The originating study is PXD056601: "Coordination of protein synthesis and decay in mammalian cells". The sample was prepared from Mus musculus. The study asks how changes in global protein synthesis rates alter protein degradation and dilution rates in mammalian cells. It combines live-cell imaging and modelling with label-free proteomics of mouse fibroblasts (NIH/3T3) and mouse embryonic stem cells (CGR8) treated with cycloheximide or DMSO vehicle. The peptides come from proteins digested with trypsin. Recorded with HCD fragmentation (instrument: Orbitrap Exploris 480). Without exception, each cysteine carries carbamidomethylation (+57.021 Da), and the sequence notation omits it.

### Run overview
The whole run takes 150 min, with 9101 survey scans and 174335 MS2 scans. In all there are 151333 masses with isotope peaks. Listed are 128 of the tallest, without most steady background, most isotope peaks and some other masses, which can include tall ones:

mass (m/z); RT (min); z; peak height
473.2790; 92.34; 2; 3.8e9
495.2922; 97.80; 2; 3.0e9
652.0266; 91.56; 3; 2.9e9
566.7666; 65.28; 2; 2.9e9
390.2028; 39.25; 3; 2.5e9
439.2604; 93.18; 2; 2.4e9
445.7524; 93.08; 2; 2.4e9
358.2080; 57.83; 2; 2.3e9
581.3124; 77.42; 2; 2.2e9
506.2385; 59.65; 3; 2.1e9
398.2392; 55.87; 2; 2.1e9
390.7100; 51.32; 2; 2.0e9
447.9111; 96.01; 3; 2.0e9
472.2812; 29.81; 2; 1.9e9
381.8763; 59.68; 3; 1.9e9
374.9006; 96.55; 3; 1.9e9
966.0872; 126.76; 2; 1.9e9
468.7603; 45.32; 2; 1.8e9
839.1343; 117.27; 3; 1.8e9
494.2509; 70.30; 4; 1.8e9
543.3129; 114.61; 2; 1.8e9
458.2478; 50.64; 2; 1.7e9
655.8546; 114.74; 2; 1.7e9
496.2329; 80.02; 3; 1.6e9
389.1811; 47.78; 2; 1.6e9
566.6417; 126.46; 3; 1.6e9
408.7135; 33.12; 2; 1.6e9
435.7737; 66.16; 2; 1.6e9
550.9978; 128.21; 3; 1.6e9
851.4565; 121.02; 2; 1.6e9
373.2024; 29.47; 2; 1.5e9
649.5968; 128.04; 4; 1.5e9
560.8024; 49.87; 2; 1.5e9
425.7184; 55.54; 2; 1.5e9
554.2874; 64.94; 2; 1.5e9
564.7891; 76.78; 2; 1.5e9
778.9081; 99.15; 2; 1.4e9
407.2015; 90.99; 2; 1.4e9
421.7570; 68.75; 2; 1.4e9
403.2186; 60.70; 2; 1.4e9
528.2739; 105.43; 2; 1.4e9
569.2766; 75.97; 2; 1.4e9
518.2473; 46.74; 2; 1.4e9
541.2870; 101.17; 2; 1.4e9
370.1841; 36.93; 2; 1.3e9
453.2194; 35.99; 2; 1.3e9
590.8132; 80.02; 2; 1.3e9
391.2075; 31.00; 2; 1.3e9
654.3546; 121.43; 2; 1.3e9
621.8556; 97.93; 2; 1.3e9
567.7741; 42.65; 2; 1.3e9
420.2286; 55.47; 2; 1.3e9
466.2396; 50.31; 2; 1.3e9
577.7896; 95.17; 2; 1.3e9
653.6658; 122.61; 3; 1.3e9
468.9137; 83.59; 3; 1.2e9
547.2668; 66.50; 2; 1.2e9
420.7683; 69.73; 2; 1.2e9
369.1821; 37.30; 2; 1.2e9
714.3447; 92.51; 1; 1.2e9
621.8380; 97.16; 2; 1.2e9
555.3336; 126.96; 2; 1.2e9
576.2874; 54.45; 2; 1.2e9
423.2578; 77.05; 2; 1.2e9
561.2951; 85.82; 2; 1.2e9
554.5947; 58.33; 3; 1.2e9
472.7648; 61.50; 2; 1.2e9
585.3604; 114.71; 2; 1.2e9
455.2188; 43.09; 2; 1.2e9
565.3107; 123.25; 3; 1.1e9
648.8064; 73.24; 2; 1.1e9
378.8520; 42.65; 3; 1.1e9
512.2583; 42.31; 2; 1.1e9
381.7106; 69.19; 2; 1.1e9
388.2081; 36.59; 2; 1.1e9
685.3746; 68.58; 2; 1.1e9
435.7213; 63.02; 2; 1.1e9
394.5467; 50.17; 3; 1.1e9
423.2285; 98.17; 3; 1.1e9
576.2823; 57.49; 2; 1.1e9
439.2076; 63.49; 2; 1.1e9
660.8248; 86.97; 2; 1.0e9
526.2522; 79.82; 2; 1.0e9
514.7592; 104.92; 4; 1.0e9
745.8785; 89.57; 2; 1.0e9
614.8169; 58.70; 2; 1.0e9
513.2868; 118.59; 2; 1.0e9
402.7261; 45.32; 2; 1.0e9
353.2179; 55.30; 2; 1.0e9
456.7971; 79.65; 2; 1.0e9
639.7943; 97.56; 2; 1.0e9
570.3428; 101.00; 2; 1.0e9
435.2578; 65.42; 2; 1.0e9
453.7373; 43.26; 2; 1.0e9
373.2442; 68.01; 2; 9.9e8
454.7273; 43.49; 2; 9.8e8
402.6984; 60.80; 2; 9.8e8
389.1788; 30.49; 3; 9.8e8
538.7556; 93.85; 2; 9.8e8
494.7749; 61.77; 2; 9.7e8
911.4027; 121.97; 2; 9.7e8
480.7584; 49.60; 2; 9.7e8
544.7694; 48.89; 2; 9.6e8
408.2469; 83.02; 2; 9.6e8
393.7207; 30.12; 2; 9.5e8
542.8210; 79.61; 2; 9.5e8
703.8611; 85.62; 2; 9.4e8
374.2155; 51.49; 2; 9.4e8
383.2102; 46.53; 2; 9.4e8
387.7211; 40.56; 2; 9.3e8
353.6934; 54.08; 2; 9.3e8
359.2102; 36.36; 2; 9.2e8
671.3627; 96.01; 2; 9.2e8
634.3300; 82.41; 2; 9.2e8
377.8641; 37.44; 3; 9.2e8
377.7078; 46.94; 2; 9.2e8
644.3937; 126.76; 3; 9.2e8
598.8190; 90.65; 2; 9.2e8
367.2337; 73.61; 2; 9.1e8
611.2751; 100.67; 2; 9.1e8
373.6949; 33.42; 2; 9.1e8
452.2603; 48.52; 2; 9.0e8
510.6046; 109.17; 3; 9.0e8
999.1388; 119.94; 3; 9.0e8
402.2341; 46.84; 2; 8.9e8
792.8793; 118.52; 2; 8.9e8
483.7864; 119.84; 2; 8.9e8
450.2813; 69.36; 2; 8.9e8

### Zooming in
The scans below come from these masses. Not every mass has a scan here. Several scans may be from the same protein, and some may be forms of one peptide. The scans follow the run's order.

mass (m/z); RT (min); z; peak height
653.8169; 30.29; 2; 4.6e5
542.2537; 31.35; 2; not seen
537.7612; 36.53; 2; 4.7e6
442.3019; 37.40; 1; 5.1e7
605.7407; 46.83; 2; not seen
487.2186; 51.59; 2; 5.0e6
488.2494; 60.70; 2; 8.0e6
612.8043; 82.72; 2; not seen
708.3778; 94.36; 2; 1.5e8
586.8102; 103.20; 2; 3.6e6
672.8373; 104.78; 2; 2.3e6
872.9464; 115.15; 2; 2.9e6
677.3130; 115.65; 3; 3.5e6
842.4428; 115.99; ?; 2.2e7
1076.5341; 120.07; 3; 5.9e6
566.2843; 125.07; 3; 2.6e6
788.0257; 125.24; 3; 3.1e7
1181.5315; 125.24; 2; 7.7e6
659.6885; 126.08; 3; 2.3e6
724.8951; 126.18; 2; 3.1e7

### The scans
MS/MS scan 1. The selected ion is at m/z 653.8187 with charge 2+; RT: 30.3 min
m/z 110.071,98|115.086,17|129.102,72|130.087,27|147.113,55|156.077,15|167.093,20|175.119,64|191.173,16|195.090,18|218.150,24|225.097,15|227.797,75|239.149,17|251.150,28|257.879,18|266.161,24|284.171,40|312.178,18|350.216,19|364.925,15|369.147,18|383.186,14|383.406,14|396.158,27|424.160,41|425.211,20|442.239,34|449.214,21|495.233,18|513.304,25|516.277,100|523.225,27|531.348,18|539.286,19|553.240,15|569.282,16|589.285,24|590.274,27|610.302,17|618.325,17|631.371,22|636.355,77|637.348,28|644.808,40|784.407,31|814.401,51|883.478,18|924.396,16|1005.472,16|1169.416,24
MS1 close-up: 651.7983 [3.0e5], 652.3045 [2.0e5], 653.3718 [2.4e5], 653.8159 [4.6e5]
Annotation: 147.113 (y1 +K), 284.171 (y2 +H), 784.407 (y6), 883.478 (y7 +V), 442.239 (y7²⁺), 539.286 (y9²⁺ +GH), 424.160 (b4), 523.225 (b5 +V), 924.396 (b8 +YHT), 129.102 (y1-H2O), 130.087 (y1-NH3), 266.161 (y2-H2O), 1005.472 (b9-H2O), 495.233 (a5), 644.808 (precursor-H2O²⁺), 110.071 (H immonium)
Putative peptide: NDGHVYHTVHK
Estimated confidence: 99%
Source protein: Sodium-dependent phosphate transporter 2 (Slc20a2, Q80UP8)

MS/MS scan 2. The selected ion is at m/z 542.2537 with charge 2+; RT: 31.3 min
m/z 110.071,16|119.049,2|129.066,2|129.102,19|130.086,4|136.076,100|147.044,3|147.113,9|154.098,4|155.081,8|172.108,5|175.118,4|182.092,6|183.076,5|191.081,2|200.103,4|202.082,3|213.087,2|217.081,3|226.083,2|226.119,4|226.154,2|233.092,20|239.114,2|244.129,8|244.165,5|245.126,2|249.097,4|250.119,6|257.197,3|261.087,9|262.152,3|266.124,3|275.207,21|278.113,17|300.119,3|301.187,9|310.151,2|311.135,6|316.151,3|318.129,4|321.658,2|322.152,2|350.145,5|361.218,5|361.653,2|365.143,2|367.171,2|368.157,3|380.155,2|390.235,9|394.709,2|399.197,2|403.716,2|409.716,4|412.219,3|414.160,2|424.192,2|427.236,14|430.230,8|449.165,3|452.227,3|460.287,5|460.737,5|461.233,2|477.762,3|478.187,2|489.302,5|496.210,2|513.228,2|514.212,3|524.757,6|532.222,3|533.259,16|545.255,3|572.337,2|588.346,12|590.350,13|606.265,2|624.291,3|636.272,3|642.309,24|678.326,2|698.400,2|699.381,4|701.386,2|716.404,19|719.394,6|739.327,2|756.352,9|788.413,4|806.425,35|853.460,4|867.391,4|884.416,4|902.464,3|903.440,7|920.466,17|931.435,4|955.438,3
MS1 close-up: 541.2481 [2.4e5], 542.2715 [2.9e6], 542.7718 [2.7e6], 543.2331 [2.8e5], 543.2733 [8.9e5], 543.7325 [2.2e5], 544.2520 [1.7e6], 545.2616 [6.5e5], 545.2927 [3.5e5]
Annotation: 147.113 (y1 +K), 244.165 (y2 +P), 301.187 (y3 +G), 430.230 (y4 +E), 545.255 (y5 +D), 642.309 (y6 +P), 321.658 (y6²⁺), 756.352 (y7 +N), 884.416 (y8 +Q), 955.438 (y9 +A), 200.103 (b2 +QA), 129.102 (y1-H2O), 130.086 (y1-NH3), 226.154 (y2-H2O), 412.219 (y4-H2O), 739.327 (y7-NH3), 867.391 (y8-NH3), 182.092 (b2-H2O), 183.076 (b2-NH3), 310.151 (b3-H2O), 311.135 (b3-NH3), 424.192 (b4-H2O), 636.272 (b6-H2O), 172.108 (a2)
Putative peptide: QAQNPDEGPK
Estimated confidence: 99%
Source protein: Adaptin ear-binding coat-associated protein 2 (Necap2, Q9D1J1)
Probable co-eluting peptide: YNSETVDKK [z=2] - 275.207 (y2), 278.113 (b2), 365.143 (b3), 390.235 (y3), 489.302 (y4), 590.350 (y5), 719.394 (y6), 806.425 (y7), 920.466 (y8)

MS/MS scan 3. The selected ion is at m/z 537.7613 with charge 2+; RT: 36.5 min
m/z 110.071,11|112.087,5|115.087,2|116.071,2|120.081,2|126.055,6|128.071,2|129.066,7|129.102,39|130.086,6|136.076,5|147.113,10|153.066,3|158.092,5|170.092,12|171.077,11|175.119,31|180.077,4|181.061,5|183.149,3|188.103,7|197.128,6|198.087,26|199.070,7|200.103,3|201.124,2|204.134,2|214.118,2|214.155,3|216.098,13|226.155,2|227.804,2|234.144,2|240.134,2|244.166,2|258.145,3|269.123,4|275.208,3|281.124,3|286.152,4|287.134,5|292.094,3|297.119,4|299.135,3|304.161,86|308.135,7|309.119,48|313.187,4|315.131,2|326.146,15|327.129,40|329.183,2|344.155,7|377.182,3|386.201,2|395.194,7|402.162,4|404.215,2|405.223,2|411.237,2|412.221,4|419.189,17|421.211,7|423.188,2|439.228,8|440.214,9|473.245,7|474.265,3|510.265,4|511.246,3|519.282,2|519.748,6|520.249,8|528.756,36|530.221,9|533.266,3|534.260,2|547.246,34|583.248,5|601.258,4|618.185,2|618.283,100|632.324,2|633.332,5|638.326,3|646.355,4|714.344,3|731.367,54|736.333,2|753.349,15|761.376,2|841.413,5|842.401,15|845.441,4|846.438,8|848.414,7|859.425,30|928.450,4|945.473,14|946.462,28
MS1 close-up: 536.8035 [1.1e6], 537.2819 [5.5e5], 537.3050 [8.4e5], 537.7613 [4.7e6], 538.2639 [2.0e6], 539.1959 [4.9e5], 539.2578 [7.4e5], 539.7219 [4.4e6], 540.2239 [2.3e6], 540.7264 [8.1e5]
Annotation: 175.119 (y1 +R), 304.161 (y2 +E), 419.189 (y3 +D), 547.246 (y4 +Q), 618.283 (y5 +A), 731.367 (y6 +L), 859.425 (y7 +Q), 946.462 (y8 +S), 216.098 (b2 +QS), 344.155 (b3 +Q), 158.092 (y1-NH3), 286.152 (y2-H2O), 287.134 (y2-NH3), 402.162 (y3-NH3), 530.221 (y4-NH3), 601.258 (y5-NH3), 714.344 (y6-NH3), 841.413 (y7-H2O), 842.401 (y7-NH3), 421.211 (y7-H2O²⁺), 928.450 (y8-H2O), 198.087 (b2-H2O), 199.070 (b2-NH3), 326.146 (b3-H2O), 327.129 (b3-NH3), 439.228 (b4-H2O), 440.214 (b4-NH3), 510.265 (b5-H2O), 511.246 (b5-NH3), 638.326 (b6-H2O), 753.349 (b7-H2O), 188.103 (a2), 528.756 (precursor-H2O²⁺), 200.103 (internal-AQ), 313.187 (internal-QLA), 315.131 (internal-AQD), 329.183 (internal-SQL), 112.087 (R-NH3 immonium)
Putative peptide: QSQLAQDER
Estimated confidence: 99%
Source protein: Ubiquitin conjugation factor E4 B (Ube4b, Q9ES00)

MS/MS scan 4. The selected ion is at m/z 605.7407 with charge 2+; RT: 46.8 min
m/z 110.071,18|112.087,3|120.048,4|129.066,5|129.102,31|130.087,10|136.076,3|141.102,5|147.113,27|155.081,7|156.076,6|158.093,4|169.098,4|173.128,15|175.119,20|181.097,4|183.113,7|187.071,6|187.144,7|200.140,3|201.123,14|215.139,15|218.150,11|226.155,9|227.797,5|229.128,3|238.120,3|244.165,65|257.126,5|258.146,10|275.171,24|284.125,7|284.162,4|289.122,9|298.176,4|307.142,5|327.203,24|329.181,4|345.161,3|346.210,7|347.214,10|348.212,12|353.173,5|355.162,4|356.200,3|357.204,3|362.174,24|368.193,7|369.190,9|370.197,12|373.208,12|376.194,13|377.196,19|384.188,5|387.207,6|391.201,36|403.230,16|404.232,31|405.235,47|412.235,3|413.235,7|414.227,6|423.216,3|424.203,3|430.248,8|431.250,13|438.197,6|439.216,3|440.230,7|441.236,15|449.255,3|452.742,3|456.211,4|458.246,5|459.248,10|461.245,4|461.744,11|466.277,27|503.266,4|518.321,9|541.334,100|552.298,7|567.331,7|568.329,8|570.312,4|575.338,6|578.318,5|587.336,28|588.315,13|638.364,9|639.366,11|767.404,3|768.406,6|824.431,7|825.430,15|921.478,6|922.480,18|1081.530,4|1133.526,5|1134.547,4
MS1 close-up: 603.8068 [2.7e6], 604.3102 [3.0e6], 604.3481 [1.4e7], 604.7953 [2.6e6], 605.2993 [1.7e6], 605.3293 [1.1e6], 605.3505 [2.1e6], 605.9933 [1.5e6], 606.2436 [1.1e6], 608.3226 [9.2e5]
Annotation: -
Putative peptide: unknown

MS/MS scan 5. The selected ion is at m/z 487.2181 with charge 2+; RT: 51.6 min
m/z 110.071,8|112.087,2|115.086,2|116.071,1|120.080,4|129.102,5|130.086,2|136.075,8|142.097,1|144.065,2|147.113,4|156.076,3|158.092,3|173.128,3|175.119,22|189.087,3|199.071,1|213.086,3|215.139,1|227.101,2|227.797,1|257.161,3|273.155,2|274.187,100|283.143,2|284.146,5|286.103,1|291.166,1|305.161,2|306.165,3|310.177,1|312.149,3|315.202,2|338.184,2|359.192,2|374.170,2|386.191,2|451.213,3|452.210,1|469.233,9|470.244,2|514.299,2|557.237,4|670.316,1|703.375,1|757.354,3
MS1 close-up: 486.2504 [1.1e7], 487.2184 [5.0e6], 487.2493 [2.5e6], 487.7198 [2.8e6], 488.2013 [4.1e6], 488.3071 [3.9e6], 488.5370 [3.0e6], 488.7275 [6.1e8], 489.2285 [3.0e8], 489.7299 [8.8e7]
Annotation: 147.113 (y1 +K), 310.177 (y2 +Y), 557.237 (y4 +SC), 670.316 (y5 +I), 757.354 (y6 +S), 129.102 (y1-H2O), 130.086 (y1-NH3), 199.071 (b2-H2O), 286.103 (b3-H2O), 189.087 (a2), 136.075 (Y immonium)
Putative peptide: DTSISCYK
Estimated confidence: 90%
Source protein: Fermitin family homolog 2 (Fermt2, Q8CIB5)

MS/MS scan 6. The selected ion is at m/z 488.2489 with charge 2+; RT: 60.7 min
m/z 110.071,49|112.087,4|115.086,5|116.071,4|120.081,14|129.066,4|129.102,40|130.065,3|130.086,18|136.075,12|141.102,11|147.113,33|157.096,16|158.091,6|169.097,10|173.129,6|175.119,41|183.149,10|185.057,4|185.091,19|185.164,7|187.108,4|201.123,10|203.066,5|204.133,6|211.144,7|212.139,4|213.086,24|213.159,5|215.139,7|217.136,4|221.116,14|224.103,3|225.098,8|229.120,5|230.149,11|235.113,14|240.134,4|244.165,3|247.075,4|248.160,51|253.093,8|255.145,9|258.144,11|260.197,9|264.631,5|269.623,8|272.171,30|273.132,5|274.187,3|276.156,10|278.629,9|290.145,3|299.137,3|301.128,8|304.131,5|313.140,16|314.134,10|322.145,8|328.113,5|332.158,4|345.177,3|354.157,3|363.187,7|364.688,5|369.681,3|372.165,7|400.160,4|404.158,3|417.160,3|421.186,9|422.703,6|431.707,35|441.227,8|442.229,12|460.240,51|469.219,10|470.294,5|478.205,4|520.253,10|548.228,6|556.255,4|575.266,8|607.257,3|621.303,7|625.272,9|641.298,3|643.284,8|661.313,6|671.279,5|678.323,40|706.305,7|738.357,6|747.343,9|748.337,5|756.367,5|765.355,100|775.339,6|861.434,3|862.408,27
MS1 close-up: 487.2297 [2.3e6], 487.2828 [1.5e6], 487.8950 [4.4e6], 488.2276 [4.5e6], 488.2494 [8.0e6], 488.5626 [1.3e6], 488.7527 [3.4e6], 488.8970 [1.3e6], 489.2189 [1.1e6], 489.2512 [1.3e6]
Annotation: 175.119 (y1 +R), 290.145 (y2 +D), 421.186 (y3 +M), 520.253 (y4 +V), 621.303 (y5 +T), 678.323 (y6 +G), 765.355 (y7 +S), 862.408 (y8 +P), 431.707 (y8²⁺), 211.144 (b2 +LP), 158.091 (y1-NH3), 404.158 (y3-NH3), 747.343 (y7-H2O), 422.703 (y8-H2O²⁺), 183.149 (a2), 240.134 (internal-GTV-H2O), 258.144 (internal-GTV), 345.177 (internal-SGTV), 442.229 (internal-PSGTV), 112.087 (R-NH3 immonium)
Putative peptide: LPSGTVMDR
Estimated confidence: 99%
Source protein: Ubiquitin conjugation factor E4 B (Ube4b, Q9ES00)

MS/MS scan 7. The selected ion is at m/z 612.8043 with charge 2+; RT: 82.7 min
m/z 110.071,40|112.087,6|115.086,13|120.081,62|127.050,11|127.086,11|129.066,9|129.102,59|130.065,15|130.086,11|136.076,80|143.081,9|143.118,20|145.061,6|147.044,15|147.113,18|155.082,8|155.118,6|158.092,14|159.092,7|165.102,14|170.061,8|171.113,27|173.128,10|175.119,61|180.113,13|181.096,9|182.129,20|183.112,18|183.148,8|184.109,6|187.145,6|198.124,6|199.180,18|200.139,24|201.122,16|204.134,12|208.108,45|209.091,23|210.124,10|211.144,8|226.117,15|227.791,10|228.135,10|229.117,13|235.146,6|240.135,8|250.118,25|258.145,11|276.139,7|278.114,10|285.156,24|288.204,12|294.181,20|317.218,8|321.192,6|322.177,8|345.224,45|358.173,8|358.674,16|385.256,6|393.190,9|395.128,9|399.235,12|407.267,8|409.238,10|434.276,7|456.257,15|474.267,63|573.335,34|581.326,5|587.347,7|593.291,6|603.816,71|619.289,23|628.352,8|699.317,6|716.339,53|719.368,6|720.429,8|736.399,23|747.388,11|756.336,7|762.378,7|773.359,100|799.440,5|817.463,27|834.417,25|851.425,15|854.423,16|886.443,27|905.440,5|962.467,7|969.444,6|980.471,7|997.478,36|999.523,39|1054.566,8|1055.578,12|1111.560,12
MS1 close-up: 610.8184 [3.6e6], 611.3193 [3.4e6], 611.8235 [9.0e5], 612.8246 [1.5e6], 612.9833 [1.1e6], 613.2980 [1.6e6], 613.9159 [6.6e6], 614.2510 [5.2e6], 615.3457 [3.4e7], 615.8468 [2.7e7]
Annotation: 175.119 (y1 +R), 288.204 (y2 +L), 345.224 (y3 +G), 474.267 (y4 +E), 587.347 (y5 +L), 294.181 (y5²⁺), 747.388 (y6 +C), 834.417 (y7 +S), 997.478 (y8 +Y), 228.135 (b2 +QV), 158.092 (y1-NH3), 456.257 (y4-H2O), 210.124 (b2-H2O), 200.139 (a2), 112.087 (R-NH3 immonium), 136.076 (Y immonium)
Putative peptide: QVYSCLEGLR
Estimated confidence: 99%
Source protein: Mitochondrial potassium channel (Ccdc51, Q3URS9)
Probable co-eluting peptide: QPLLGPPESMR [z=2] - 226.117 (b2), 393.190 (y3), 619.289 (y5), 716.339 (y6), 773.359 (y7), 886.443 (y8)

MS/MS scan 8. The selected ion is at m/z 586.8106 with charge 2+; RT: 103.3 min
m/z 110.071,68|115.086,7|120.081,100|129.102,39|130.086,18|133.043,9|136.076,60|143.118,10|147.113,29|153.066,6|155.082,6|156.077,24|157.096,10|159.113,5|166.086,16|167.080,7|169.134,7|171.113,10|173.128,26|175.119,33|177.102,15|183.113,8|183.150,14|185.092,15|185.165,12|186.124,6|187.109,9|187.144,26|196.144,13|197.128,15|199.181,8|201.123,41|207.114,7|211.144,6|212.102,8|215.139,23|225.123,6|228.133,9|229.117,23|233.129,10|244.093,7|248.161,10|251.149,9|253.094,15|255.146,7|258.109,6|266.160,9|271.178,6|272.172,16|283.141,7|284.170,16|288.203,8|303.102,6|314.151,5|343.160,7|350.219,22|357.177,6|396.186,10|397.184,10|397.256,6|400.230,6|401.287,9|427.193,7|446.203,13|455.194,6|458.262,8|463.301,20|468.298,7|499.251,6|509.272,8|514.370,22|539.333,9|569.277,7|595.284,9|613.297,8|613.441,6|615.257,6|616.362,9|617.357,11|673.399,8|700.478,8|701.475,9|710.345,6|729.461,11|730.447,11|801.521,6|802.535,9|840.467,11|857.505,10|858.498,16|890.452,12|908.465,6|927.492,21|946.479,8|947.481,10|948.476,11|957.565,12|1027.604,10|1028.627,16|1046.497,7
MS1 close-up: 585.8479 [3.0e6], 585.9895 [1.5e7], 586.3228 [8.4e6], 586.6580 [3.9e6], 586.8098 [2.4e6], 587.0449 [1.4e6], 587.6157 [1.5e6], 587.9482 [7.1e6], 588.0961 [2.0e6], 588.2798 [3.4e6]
Annotation: -
Putative peptide: no confident match
A peptide near this m/z would explain some peaks: GGPGSAVSPYPSFNVSSDVAALHK [z=4] - 147.113 (y1), 212.102 (b3), 284.170 (y2), 397.256 (y3), 427.193 (b6), 539.333 (y5), 613.297 (b8), 710.345 (b9), 927.492 (y9)

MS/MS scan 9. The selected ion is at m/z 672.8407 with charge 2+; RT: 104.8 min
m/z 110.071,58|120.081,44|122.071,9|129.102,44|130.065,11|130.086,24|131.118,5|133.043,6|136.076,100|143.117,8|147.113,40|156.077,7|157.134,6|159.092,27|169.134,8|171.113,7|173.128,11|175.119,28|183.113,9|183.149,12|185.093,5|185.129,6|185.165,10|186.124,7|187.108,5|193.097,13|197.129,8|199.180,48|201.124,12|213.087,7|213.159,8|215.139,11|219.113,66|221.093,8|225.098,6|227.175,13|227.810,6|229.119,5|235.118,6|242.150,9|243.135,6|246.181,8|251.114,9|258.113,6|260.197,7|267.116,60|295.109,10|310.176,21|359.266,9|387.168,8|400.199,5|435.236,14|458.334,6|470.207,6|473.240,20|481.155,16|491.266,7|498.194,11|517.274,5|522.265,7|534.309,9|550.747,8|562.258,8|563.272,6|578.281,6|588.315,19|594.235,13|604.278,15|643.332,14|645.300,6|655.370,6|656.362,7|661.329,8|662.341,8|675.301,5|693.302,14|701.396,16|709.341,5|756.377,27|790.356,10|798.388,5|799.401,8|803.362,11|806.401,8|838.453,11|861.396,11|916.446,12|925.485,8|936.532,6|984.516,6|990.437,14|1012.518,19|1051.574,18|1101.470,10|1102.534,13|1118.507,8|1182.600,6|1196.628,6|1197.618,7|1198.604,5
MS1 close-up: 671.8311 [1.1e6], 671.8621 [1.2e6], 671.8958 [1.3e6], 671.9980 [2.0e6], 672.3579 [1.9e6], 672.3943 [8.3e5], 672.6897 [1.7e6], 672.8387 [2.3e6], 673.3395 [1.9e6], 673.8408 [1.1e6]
Annotation: 147.113 (y1 +K), 310.176 (y2 +Y), 473.240 (y3 +Y), 604.278 (y4 +M), 790.356 (y5 +W), 861.396 (y6 +A), 990.437 (y7 +E), 227.175 (b2 +LL), 129.102 (y1-H2O), 130.086 (y1-NH3), 387.168 (y5-NH3²⁺), 1101.470 (y8-NH3), 550.747 (y8-H2O²⁺), 199.180 (a2), 136.076 (Y immonium), 159.092 (W immonium)
Putative peptide: LLQEAWMYYK
Estimated confidence: 90%
Source protein: Intermediate conductance calcium-activated potassium channel protein 4 (Kcnn4, O89109)

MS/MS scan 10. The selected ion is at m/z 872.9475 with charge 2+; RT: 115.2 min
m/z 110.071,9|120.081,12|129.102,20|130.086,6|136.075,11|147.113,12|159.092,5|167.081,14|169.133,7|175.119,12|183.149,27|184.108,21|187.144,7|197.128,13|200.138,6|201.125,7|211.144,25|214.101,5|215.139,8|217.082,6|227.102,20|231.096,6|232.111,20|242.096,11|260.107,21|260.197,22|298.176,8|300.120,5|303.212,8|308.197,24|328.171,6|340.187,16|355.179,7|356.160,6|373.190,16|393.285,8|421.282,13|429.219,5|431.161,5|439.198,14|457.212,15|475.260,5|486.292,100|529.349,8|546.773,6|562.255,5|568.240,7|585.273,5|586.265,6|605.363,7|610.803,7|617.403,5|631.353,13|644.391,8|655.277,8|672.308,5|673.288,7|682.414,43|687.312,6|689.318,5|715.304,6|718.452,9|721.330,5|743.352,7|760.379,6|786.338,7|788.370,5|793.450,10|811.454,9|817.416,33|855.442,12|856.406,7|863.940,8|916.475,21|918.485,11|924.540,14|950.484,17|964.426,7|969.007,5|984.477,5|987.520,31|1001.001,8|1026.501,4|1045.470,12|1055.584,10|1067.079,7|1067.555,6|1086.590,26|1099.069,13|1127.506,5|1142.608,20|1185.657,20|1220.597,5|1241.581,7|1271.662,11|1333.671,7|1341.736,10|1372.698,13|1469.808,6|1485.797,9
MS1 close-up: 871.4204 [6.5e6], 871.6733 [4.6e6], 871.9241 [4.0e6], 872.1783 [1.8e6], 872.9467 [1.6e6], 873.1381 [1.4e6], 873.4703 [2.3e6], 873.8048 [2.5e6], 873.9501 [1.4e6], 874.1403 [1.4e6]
Annotation: 147.113 (y1 +K), 260.197 (y2 +L), 486.292 (y4 +PE), 682.414 (y6 +PV), 811.454 (y7 +E), 924.540 (y8 +L), 1055.584 (y9 +M), 1142.608 (y10 +S), 1271.662 (y11 +E), 1372.698 (y12 +T), 1485.797 (y13 +L), 260.107 (b2 +QM), 373.190 (b3 +L), 129.102 (y1-H2O), 130.086 (y1-NH3), 793.450 (y7-H2O), 242.096 (b2-H2O), 355.179 (b3-H2O), 356.160 (b3-NH3), 457.212 (b4-NH3), 585.273 (b5-H2O), 672.308 (b6-H2O), 673.288 (b6-NH3), 1045.470 (b9-H2O), 1241.581 (b11-H2O), 232.111 (a2), 863.940 (precursor-H2O²⁺), 340.187 (internal-LEP)
Putative peptide: QMLTESMLEPVPELK
Estimated confidence: 99%
Source protein: Ubiquitin conjugation factor E4 B (Ube4b, Q9ES00)
Probable co-eluting peptide: LPPLPVTPGM[Oxidation]EGAGVVVAVGEGVGDRK [z=3] - 211.144 (b2), 303.212 (y2), 308.197 (b3), 421.282 (b4), 475.260 (y4), 617.403 (b6), 631.353 (y6), 718.452 (b7), 817.416 (y8), 987.520 (y10), 1086.590 (y11), 1185.657 (y12), 1469.808 (y16)

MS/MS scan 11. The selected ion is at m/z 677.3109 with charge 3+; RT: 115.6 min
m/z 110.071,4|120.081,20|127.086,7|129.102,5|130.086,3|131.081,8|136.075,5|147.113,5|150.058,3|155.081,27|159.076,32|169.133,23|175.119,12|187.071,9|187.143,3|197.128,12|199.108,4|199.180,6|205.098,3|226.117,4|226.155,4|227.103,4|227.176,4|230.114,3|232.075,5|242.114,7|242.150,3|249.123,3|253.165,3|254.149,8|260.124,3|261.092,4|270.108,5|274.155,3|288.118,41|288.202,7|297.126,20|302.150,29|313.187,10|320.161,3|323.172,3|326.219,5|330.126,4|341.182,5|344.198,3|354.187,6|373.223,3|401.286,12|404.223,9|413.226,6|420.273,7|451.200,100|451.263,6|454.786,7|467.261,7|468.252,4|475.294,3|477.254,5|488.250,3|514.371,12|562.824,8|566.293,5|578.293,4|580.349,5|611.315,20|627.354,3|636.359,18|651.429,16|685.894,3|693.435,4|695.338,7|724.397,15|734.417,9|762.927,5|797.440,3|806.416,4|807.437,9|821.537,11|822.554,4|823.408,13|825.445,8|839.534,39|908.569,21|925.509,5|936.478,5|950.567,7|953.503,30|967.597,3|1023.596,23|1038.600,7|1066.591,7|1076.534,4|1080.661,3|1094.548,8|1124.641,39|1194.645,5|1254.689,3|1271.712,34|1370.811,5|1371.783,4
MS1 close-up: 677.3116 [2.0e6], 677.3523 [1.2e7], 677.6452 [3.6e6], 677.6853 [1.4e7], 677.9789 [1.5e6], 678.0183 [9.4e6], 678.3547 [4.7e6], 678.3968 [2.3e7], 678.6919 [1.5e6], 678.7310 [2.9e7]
Annotation: 175.119 (y1 +R), 288.202 (y2 +L), 451.263 (y3 +Y), 566.293 (y4 +D), 695.338 (y5 +E), 936.478 (y7 +IQ), 1094.548 (y9 +GT), 232.075 (b2 +AC), 1076.534 (y9-H2O), 120.081 (F immonium), 136.075 (Y immonium)
Putative peptide: ACFDEEAIGTIQEDYLR
Estimated confidence: 90%
Source protein: Myosin, light chain 12A, regulatory, non-sarcomeric (Myl12a, Q6ZWQ9)

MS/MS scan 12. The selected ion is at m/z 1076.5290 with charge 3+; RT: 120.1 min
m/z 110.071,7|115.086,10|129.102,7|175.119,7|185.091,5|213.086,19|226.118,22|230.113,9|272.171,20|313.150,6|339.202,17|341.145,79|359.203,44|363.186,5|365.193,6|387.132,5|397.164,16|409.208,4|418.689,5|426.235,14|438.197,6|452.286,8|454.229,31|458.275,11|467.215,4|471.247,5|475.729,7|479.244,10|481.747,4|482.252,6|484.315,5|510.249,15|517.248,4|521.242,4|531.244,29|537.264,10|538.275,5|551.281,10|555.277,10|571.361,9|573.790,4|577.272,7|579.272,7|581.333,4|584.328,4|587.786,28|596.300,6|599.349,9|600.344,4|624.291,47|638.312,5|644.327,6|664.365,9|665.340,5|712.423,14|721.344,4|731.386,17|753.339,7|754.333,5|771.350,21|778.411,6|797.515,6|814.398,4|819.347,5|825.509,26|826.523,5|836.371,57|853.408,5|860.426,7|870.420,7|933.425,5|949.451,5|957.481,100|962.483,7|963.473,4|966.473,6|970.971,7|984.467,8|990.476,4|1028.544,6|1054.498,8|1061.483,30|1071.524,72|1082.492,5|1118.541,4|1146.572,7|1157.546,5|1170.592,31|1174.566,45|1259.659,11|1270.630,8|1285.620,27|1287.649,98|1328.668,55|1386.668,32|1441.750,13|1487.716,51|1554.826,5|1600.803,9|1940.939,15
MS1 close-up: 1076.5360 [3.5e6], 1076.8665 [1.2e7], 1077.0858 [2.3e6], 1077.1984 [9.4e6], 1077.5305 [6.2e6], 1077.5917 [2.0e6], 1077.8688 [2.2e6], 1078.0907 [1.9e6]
Annotation: 175.119 (y1 +R), 272.171 (y2 +P), 359.203 (y3 +S), 458.275 (y4 +V), 571.361 (y5 +L), 731.386 (y6 +C), 860.426 (y7 +E), 957.481 (y8 +P), 479.244 (y8²⁺), 1071.524 (y9 +N), 1170.592 (y10 +V), 1285.620 (y11 +D), 1386.668 (y12 +T), 1487.716 (y13 +T), 1600.803 (y14 +I), 1940.939 (y17 +PDQ), 970.971 (y17²⁺), 397.164 (b3 +MQH), 510.249 (b4 +L), 624.291 (b5 +N), 721.344 (b6 +P), 836.371 (b7 +D), 418.689 (b7²⁺), 933.425 (b8 +P), 467.215 (b8²⁺), 1061.483 (b9 +Q), 531.244 (b9²⁺), 1174.566 (b10 +L), 587.786 (b10²⁺), 1287.649 (b11 +I), 644.327 (b11²⁺), 814.398 (b14²⁺ +PDQ), 1054.498 (y9-NH3), 819.347 (b7-NH3), 1157.546 (b10-NH3), 579.272 (b10-NH3²⁺), 1270.630 (b11-NH3), 963.473 (b17-NH3²⁺), 482.252 (a4), 596.300 (a5), 1146.572 (a10), 1259.659 (a11), 185.091 (internal-SP), 213.086 (internal-PD), 226.118 (internal-PQ), 339.202 (internal-PQL), 341.145 (internal-DPQ), 365.193 (internal-HLN), 387.132 (internal-PEC), 438.197 (internal-PDPQ), 452.286 (internal-PQLI), 454.229 (internal-DPQL), 551.281 (internal-PDPQL), 555.277 (internal-PDQIT), 664.365 (internal-PDPQLI), 110.071 (H immonium)
Putative peptide: MQHLNPDPQLIPDQITTDVNPECLVSPR
Estimated confidence: 99%
Source protein: Fermitin family homolog 2 (Fermt2, Q8CIB5)

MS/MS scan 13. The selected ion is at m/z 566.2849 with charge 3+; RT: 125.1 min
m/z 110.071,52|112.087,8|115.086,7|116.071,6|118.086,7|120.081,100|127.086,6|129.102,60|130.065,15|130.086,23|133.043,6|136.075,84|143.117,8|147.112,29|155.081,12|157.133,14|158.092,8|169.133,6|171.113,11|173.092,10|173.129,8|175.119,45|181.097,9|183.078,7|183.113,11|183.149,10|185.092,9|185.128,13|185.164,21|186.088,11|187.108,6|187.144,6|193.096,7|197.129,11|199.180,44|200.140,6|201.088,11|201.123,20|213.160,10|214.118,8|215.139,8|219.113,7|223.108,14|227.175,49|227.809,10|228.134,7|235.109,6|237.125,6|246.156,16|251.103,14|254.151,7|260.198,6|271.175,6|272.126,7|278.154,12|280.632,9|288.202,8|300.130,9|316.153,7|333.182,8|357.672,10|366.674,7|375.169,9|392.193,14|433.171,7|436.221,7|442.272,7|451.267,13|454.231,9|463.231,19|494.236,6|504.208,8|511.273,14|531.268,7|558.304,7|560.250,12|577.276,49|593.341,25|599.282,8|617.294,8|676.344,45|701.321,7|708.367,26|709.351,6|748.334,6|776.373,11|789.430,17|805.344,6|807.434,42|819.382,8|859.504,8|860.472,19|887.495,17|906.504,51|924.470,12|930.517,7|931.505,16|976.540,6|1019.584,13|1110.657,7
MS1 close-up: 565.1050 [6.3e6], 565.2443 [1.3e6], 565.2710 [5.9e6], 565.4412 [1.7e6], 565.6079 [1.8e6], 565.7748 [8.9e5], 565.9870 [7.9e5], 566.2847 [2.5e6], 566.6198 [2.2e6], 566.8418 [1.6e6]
Annotation: 147.112 (y1 +K), 278.154 (y2 +M), 392.193 (y3 +N), 463.231 (y4 +A), 577.276 (y5 +N), 676.344 (y6 +V), 789.430 (y7 +L), 860.472 (y8 +A), 931.505 (y9 +A), 201.088 (b2 +EA), 272.126 (b3 +A), 129.102 (y1-H2O), 130.086 (y1-NH3), 375.169 (y3-NH3), 560.250 (y5-NH3), 280.632 (y5-NH3²⁺), 183.078 (b2-H2O), 454.231 (b5-H2O), 617.294 (b6-H2O), 748.334 (b7-H2O), 819.382 (b8-H2O), 173.092 (a2), 300.130 (internal-NAN), 136.075 (Y immonium)
Putative peptide: EAALSYMAALVNANMK
Estimated confidence: 99%
Source protein: Ubiquitin conjugation factor E4 B (Ube4b, Q9ES00)

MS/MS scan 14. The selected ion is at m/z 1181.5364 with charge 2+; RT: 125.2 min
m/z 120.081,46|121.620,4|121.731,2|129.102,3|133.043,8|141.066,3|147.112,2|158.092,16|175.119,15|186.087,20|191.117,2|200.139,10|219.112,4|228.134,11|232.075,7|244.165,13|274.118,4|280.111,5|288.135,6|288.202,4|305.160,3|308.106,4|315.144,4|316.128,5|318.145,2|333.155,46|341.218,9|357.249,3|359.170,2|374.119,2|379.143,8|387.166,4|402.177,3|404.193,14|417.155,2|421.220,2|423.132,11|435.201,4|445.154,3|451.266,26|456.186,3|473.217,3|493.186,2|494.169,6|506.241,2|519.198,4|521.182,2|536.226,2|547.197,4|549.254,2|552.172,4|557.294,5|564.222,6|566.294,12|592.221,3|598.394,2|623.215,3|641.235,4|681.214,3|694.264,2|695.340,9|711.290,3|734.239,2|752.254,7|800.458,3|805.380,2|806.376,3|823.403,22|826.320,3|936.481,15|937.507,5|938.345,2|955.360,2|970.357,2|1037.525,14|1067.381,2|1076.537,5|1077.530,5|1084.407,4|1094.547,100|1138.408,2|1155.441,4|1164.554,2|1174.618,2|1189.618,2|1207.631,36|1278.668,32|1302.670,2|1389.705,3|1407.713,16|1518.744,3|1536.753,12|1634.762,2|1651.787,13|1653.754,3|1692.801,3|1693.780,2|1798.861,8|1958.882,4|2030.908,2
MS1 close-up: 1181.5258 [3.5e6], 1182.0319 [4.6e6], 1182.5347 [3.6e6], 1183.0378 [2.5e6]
Compared with scan 11, the neutral mass is about 332.15 Da heavier. Shared peaks include that scan's y1, y2, y3, y4, y5, y7 and y9. Moved by the same mass: scan 11's b2 to 564.222 (b5 here).
Annotation: 175.119 (y1 +R), 288.202 (y2 +L), 451.266 (y3 +Y), 566.294 (y4 +D), 695.340 (y5 +E), 936.481 (y7 +IQ), 1037.525 (y8 +T), 1094.547 (y9 +G), 1207.631 (y10 +I), 1278.668 (y11 +A), 1407.713 (y12 +E), 1536.753 (y13 +E), 1651.787 (y14 +D), 1798.861 (y15 +F), 1958.882 (y16 +C), 186.087 (b2 +NA), 333.155 (b3 +F), 404.193 (b4 +A), 564.222 (b5 +C), 711.290 (b6 +F), 826.320 (b7 +D), 955.360 (b8 +E), 1084.407 (b9 +E), 1155.441 (b10 +A), 805.380 (y6-H2O), 1076.537 (y9-H2O), 1077.530 (y9-NH3), 1189.618 (y10-H2O), 1389.705 (y12-H2O), 1518.744 (y13-H2O), 1634.762 (y14-NH3), 315.144 (b3-H2O), 316.128 (b3-NH3), 387.166 (b4-NH3), 547.197 (b5-NH3), 694.264 (b6-NH3), 1067.381 (b9-NH3), 1138.408 (b10-NH3), 158.092 (a2), 305.160 (a3), 536.226 (a5), 191.117 (internal-AF-CO), 219.112 (internal-AF), 232.075 (internal-AC), 280.111 (internal-CF-CO), 308.106 (internal-CF), 374.119 (internal-DEE), 379.143 (internal-FAC), 423.132 (internal-CFD), 445.154 (internal-DEEA), 494.169 (internal-ACFD), 552.172 (internal-CFDE), 120.081 (F immonium), 133.043 (C(cam) immonium)
Putative peptide: NAFACFDEEAIGTIQEDYLR
Estimated confidence: 99%
Source protein: Myosin, light chain 12A, regulatory, non-sarcomeric (Myl12a, Q6ZWQ9)

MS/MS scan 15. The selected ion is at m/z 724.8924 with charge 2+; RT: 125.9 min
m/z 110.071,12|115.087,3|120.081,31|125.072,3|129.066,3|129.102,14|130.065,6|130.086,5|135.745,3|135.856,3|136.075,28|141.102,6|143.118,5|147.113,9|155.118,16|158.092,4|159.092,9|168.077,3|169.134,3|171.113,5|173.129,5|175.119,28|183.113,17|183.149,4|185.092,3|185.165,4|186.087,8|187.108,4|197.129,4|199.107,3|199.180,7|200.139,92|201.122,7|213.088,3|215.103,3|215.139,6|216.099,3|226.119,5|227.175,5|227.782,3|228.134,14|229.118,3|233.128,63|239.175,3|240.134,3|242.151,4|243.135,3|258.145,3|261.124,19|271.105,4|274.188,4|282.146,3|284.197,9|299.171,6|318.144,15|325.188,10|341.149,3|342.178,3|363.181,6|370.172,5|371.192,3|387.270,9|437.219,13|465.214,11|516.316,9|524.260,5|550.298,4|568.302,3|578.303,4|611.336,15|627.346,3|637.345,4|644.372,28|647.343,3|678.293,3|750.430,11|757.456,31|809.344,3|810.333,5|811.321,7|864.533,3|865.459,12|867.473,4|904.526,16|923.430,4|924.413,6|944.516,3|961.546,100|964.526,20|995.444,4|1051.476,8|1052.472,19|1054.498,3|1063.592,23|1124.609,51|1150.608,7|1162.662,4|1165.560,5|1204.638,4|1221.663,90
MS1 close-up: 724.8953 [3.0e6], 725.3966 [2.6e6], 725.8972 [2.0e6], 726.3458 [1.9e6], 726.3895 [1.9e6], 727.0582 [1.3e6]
Annotation: 175.119 (y1 +R), 274.188 (y2 +V), 387.270 (y3 +L), 516.316 (y4 +E), 644.372 (y5 +Q), 757.456 (y6 +I), 904.526 (y7 +F), 961.546 (y8 +G), 1124.609 (y9 +Y), 1221.663 (y10 +P), 611.336 (y10²⁺), 228.134 (b2 +NL), 325.188 (b3 +P), 158.092 (y1-NH3), 627.346 (y5-NH3), 944.516 (y8-NH3), 1204.638 (y10-NH3), 200.139 (a2), 215.139 (internal-EL-CO), 233.128 (internal-PY-CO), 242.151 (internal-IQ), 243.135 (internal-EL), 261.124 (internal-PY), 318.144 (internal-PYG), 371.192 (internal-IQE), 465.214 (internal-PYGF), 120.081 (F immonium), 136.075 (Y immonium)
Putative peptide: NLPYGFIQELVR
Estimated confidence: 90%
Source protein: Ubiquitin conjugation factor E4 B (Ube4b, Q9ES00)
Probable co-eluting peptide: GSGSVVVDLLYWR [z=2] - 524.260 (y3), 637.345 (y4), 750.430 (y5), 865.459 (y6), 964.526 (y7), 1063.592 (y8), 1162.662 (y9)

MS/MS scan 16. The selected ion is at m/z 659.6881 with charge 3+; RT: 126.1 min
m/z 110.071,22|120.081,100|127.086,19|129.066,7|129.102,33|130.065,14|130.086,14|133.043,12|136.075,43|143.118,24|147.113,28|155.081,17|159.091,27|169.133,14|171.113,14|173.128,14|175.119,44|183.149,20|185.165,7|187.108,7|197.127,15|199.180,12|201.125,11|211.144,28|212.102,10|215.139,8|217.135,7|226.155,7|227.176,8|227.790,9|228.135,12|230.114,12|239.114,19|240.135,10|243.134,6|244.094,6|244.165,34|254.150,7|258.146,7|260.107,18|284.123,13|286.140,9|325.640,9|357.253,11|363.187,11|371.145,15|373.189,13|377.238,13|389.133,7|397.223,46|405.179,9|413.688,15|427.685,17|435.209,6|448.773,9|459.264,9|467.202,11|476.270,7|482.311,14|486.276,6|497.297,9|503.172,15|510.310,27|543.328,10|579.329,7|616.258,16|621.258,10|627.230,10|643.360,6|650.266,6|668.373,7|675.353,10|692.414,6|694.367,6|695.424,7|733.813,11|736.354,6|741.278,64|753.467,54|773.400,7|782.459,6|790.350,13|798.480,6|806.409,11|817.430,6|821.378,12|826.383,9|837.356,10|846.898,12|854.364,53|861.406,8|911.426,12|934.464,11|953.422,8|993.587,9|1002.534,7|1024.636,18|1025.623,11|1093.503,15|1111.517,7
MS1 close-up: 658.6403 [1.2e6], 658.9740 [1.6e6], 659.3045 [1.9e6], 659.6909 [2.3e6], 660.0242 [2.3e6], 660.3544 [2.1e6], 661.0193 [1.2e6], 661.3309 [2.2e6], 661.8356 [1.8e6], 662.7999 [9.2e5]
Annotation: 147.113 (y1 +K), 244.165 (y2 +P), 357.253 (y3 +L), 543.328 (y4 +W), 753.467 (y6 +PL), 377.238 (y6²⁺), 1024.636 (y9 +ASL), 239.114 (b2 +TH), 467.202 (b4 +PM), 627.230 (b5 +C), 741.278 (b6 +N), 371.145 (b6²⁺), 854.364 (b7 +L), 427.685 (b7²⁺), 953.422 (b8 +V), 1111.517 (b10 +AS), 129.102 (y1-H2O), 130.086 (y1-NH3), 226.155 (y2-H2O), 1093.503 (b10-H2O), 240.135 (internal-VAS-H2O), 258.146 (internal-VAS), 389.133 (internal-PMC), 397.223 (internal-PLW), 503.172 (internal-PMCN), 510.310 (internal-LPLW), 616.258 (internal-PMCNL), 110.071 (H immonium), 133.043 (C(cam) immonium), 159.091 (W immonium)
Putative peptide: THPMCNLVASLPLWLPK
Estimated confidence: 99%
Source protein: Ubiquitin conjugation factor E4 B (Ube4b, Q9ES00)

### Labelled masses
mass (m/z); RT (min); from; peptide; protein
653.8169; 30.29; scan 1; NDGHVYHTVHK; Slc20a2
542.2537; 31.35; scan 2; QAQNPDEGPK; Necap2
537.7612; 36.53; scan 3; QSQLAQDER; Ube4b
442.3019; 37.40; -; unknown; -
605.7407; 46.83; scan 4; unknown; -
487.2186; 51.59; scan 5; DTSISCYK; Fermt2
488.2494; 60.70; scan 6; LPSGTVMDR; Ube4b
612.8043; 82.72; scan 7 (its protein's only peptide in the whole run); QVYSCLEGLR; Ccdc51 (rests on one peptide)
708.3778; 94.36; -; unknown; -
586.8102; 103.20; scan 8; unknown; -
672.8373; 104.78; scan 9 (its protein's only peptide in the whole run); LLQEAWMYYK; Kcnn4 (rests on one peptide)
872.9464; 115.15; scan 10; QMLTESMLEPVPELK; Ube4b
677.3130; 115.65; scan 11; ACFDEEAIGTIQEDYLR; Myl12a
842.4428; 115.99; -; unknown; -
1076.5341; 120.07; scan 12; MQHLNPDPQLIPDQITTDVNPECLVSPR; Fermt2
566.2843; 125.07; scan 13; EAALSYMAALVNANMK; Ube4b
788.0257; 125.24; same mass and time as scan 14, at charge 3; NAFACFDEEAIGTIQEDYLR; Myl12a
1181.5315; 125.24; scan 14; NAFACFDEEAIGTIQEDYLR; Myl12a
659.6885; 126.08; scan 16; THPMCNLVASLPLWLPK; Ube4b
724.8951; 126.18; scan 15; NLPYGFIQELVR; Ube4b

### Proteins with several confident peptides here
- Scans 3, 6, 10, 13, 15 and 16: 6 peptides of Ubiquitin conjugation factor E4 B (Ube4b, Q9ES00). These scans cover residues 367-378, 430-446, 526-541, 944-952, 1118-1126 and 1144-1158 of its 1173 residues.
- Scans 5 and 12: 2 peptides of Fermitin family homolog 2 (Fermt2, Q8CIB5). These scans cover residues 401-408 and 498-525 of its 680 residues.
- Scans 11 and 14: 2 peptides of Myosin, light chain 12A, regulatory, non-sarcomeric (Myl12a, Q6ZWQ9). These scans cover residues 105-124 of its 172 residues.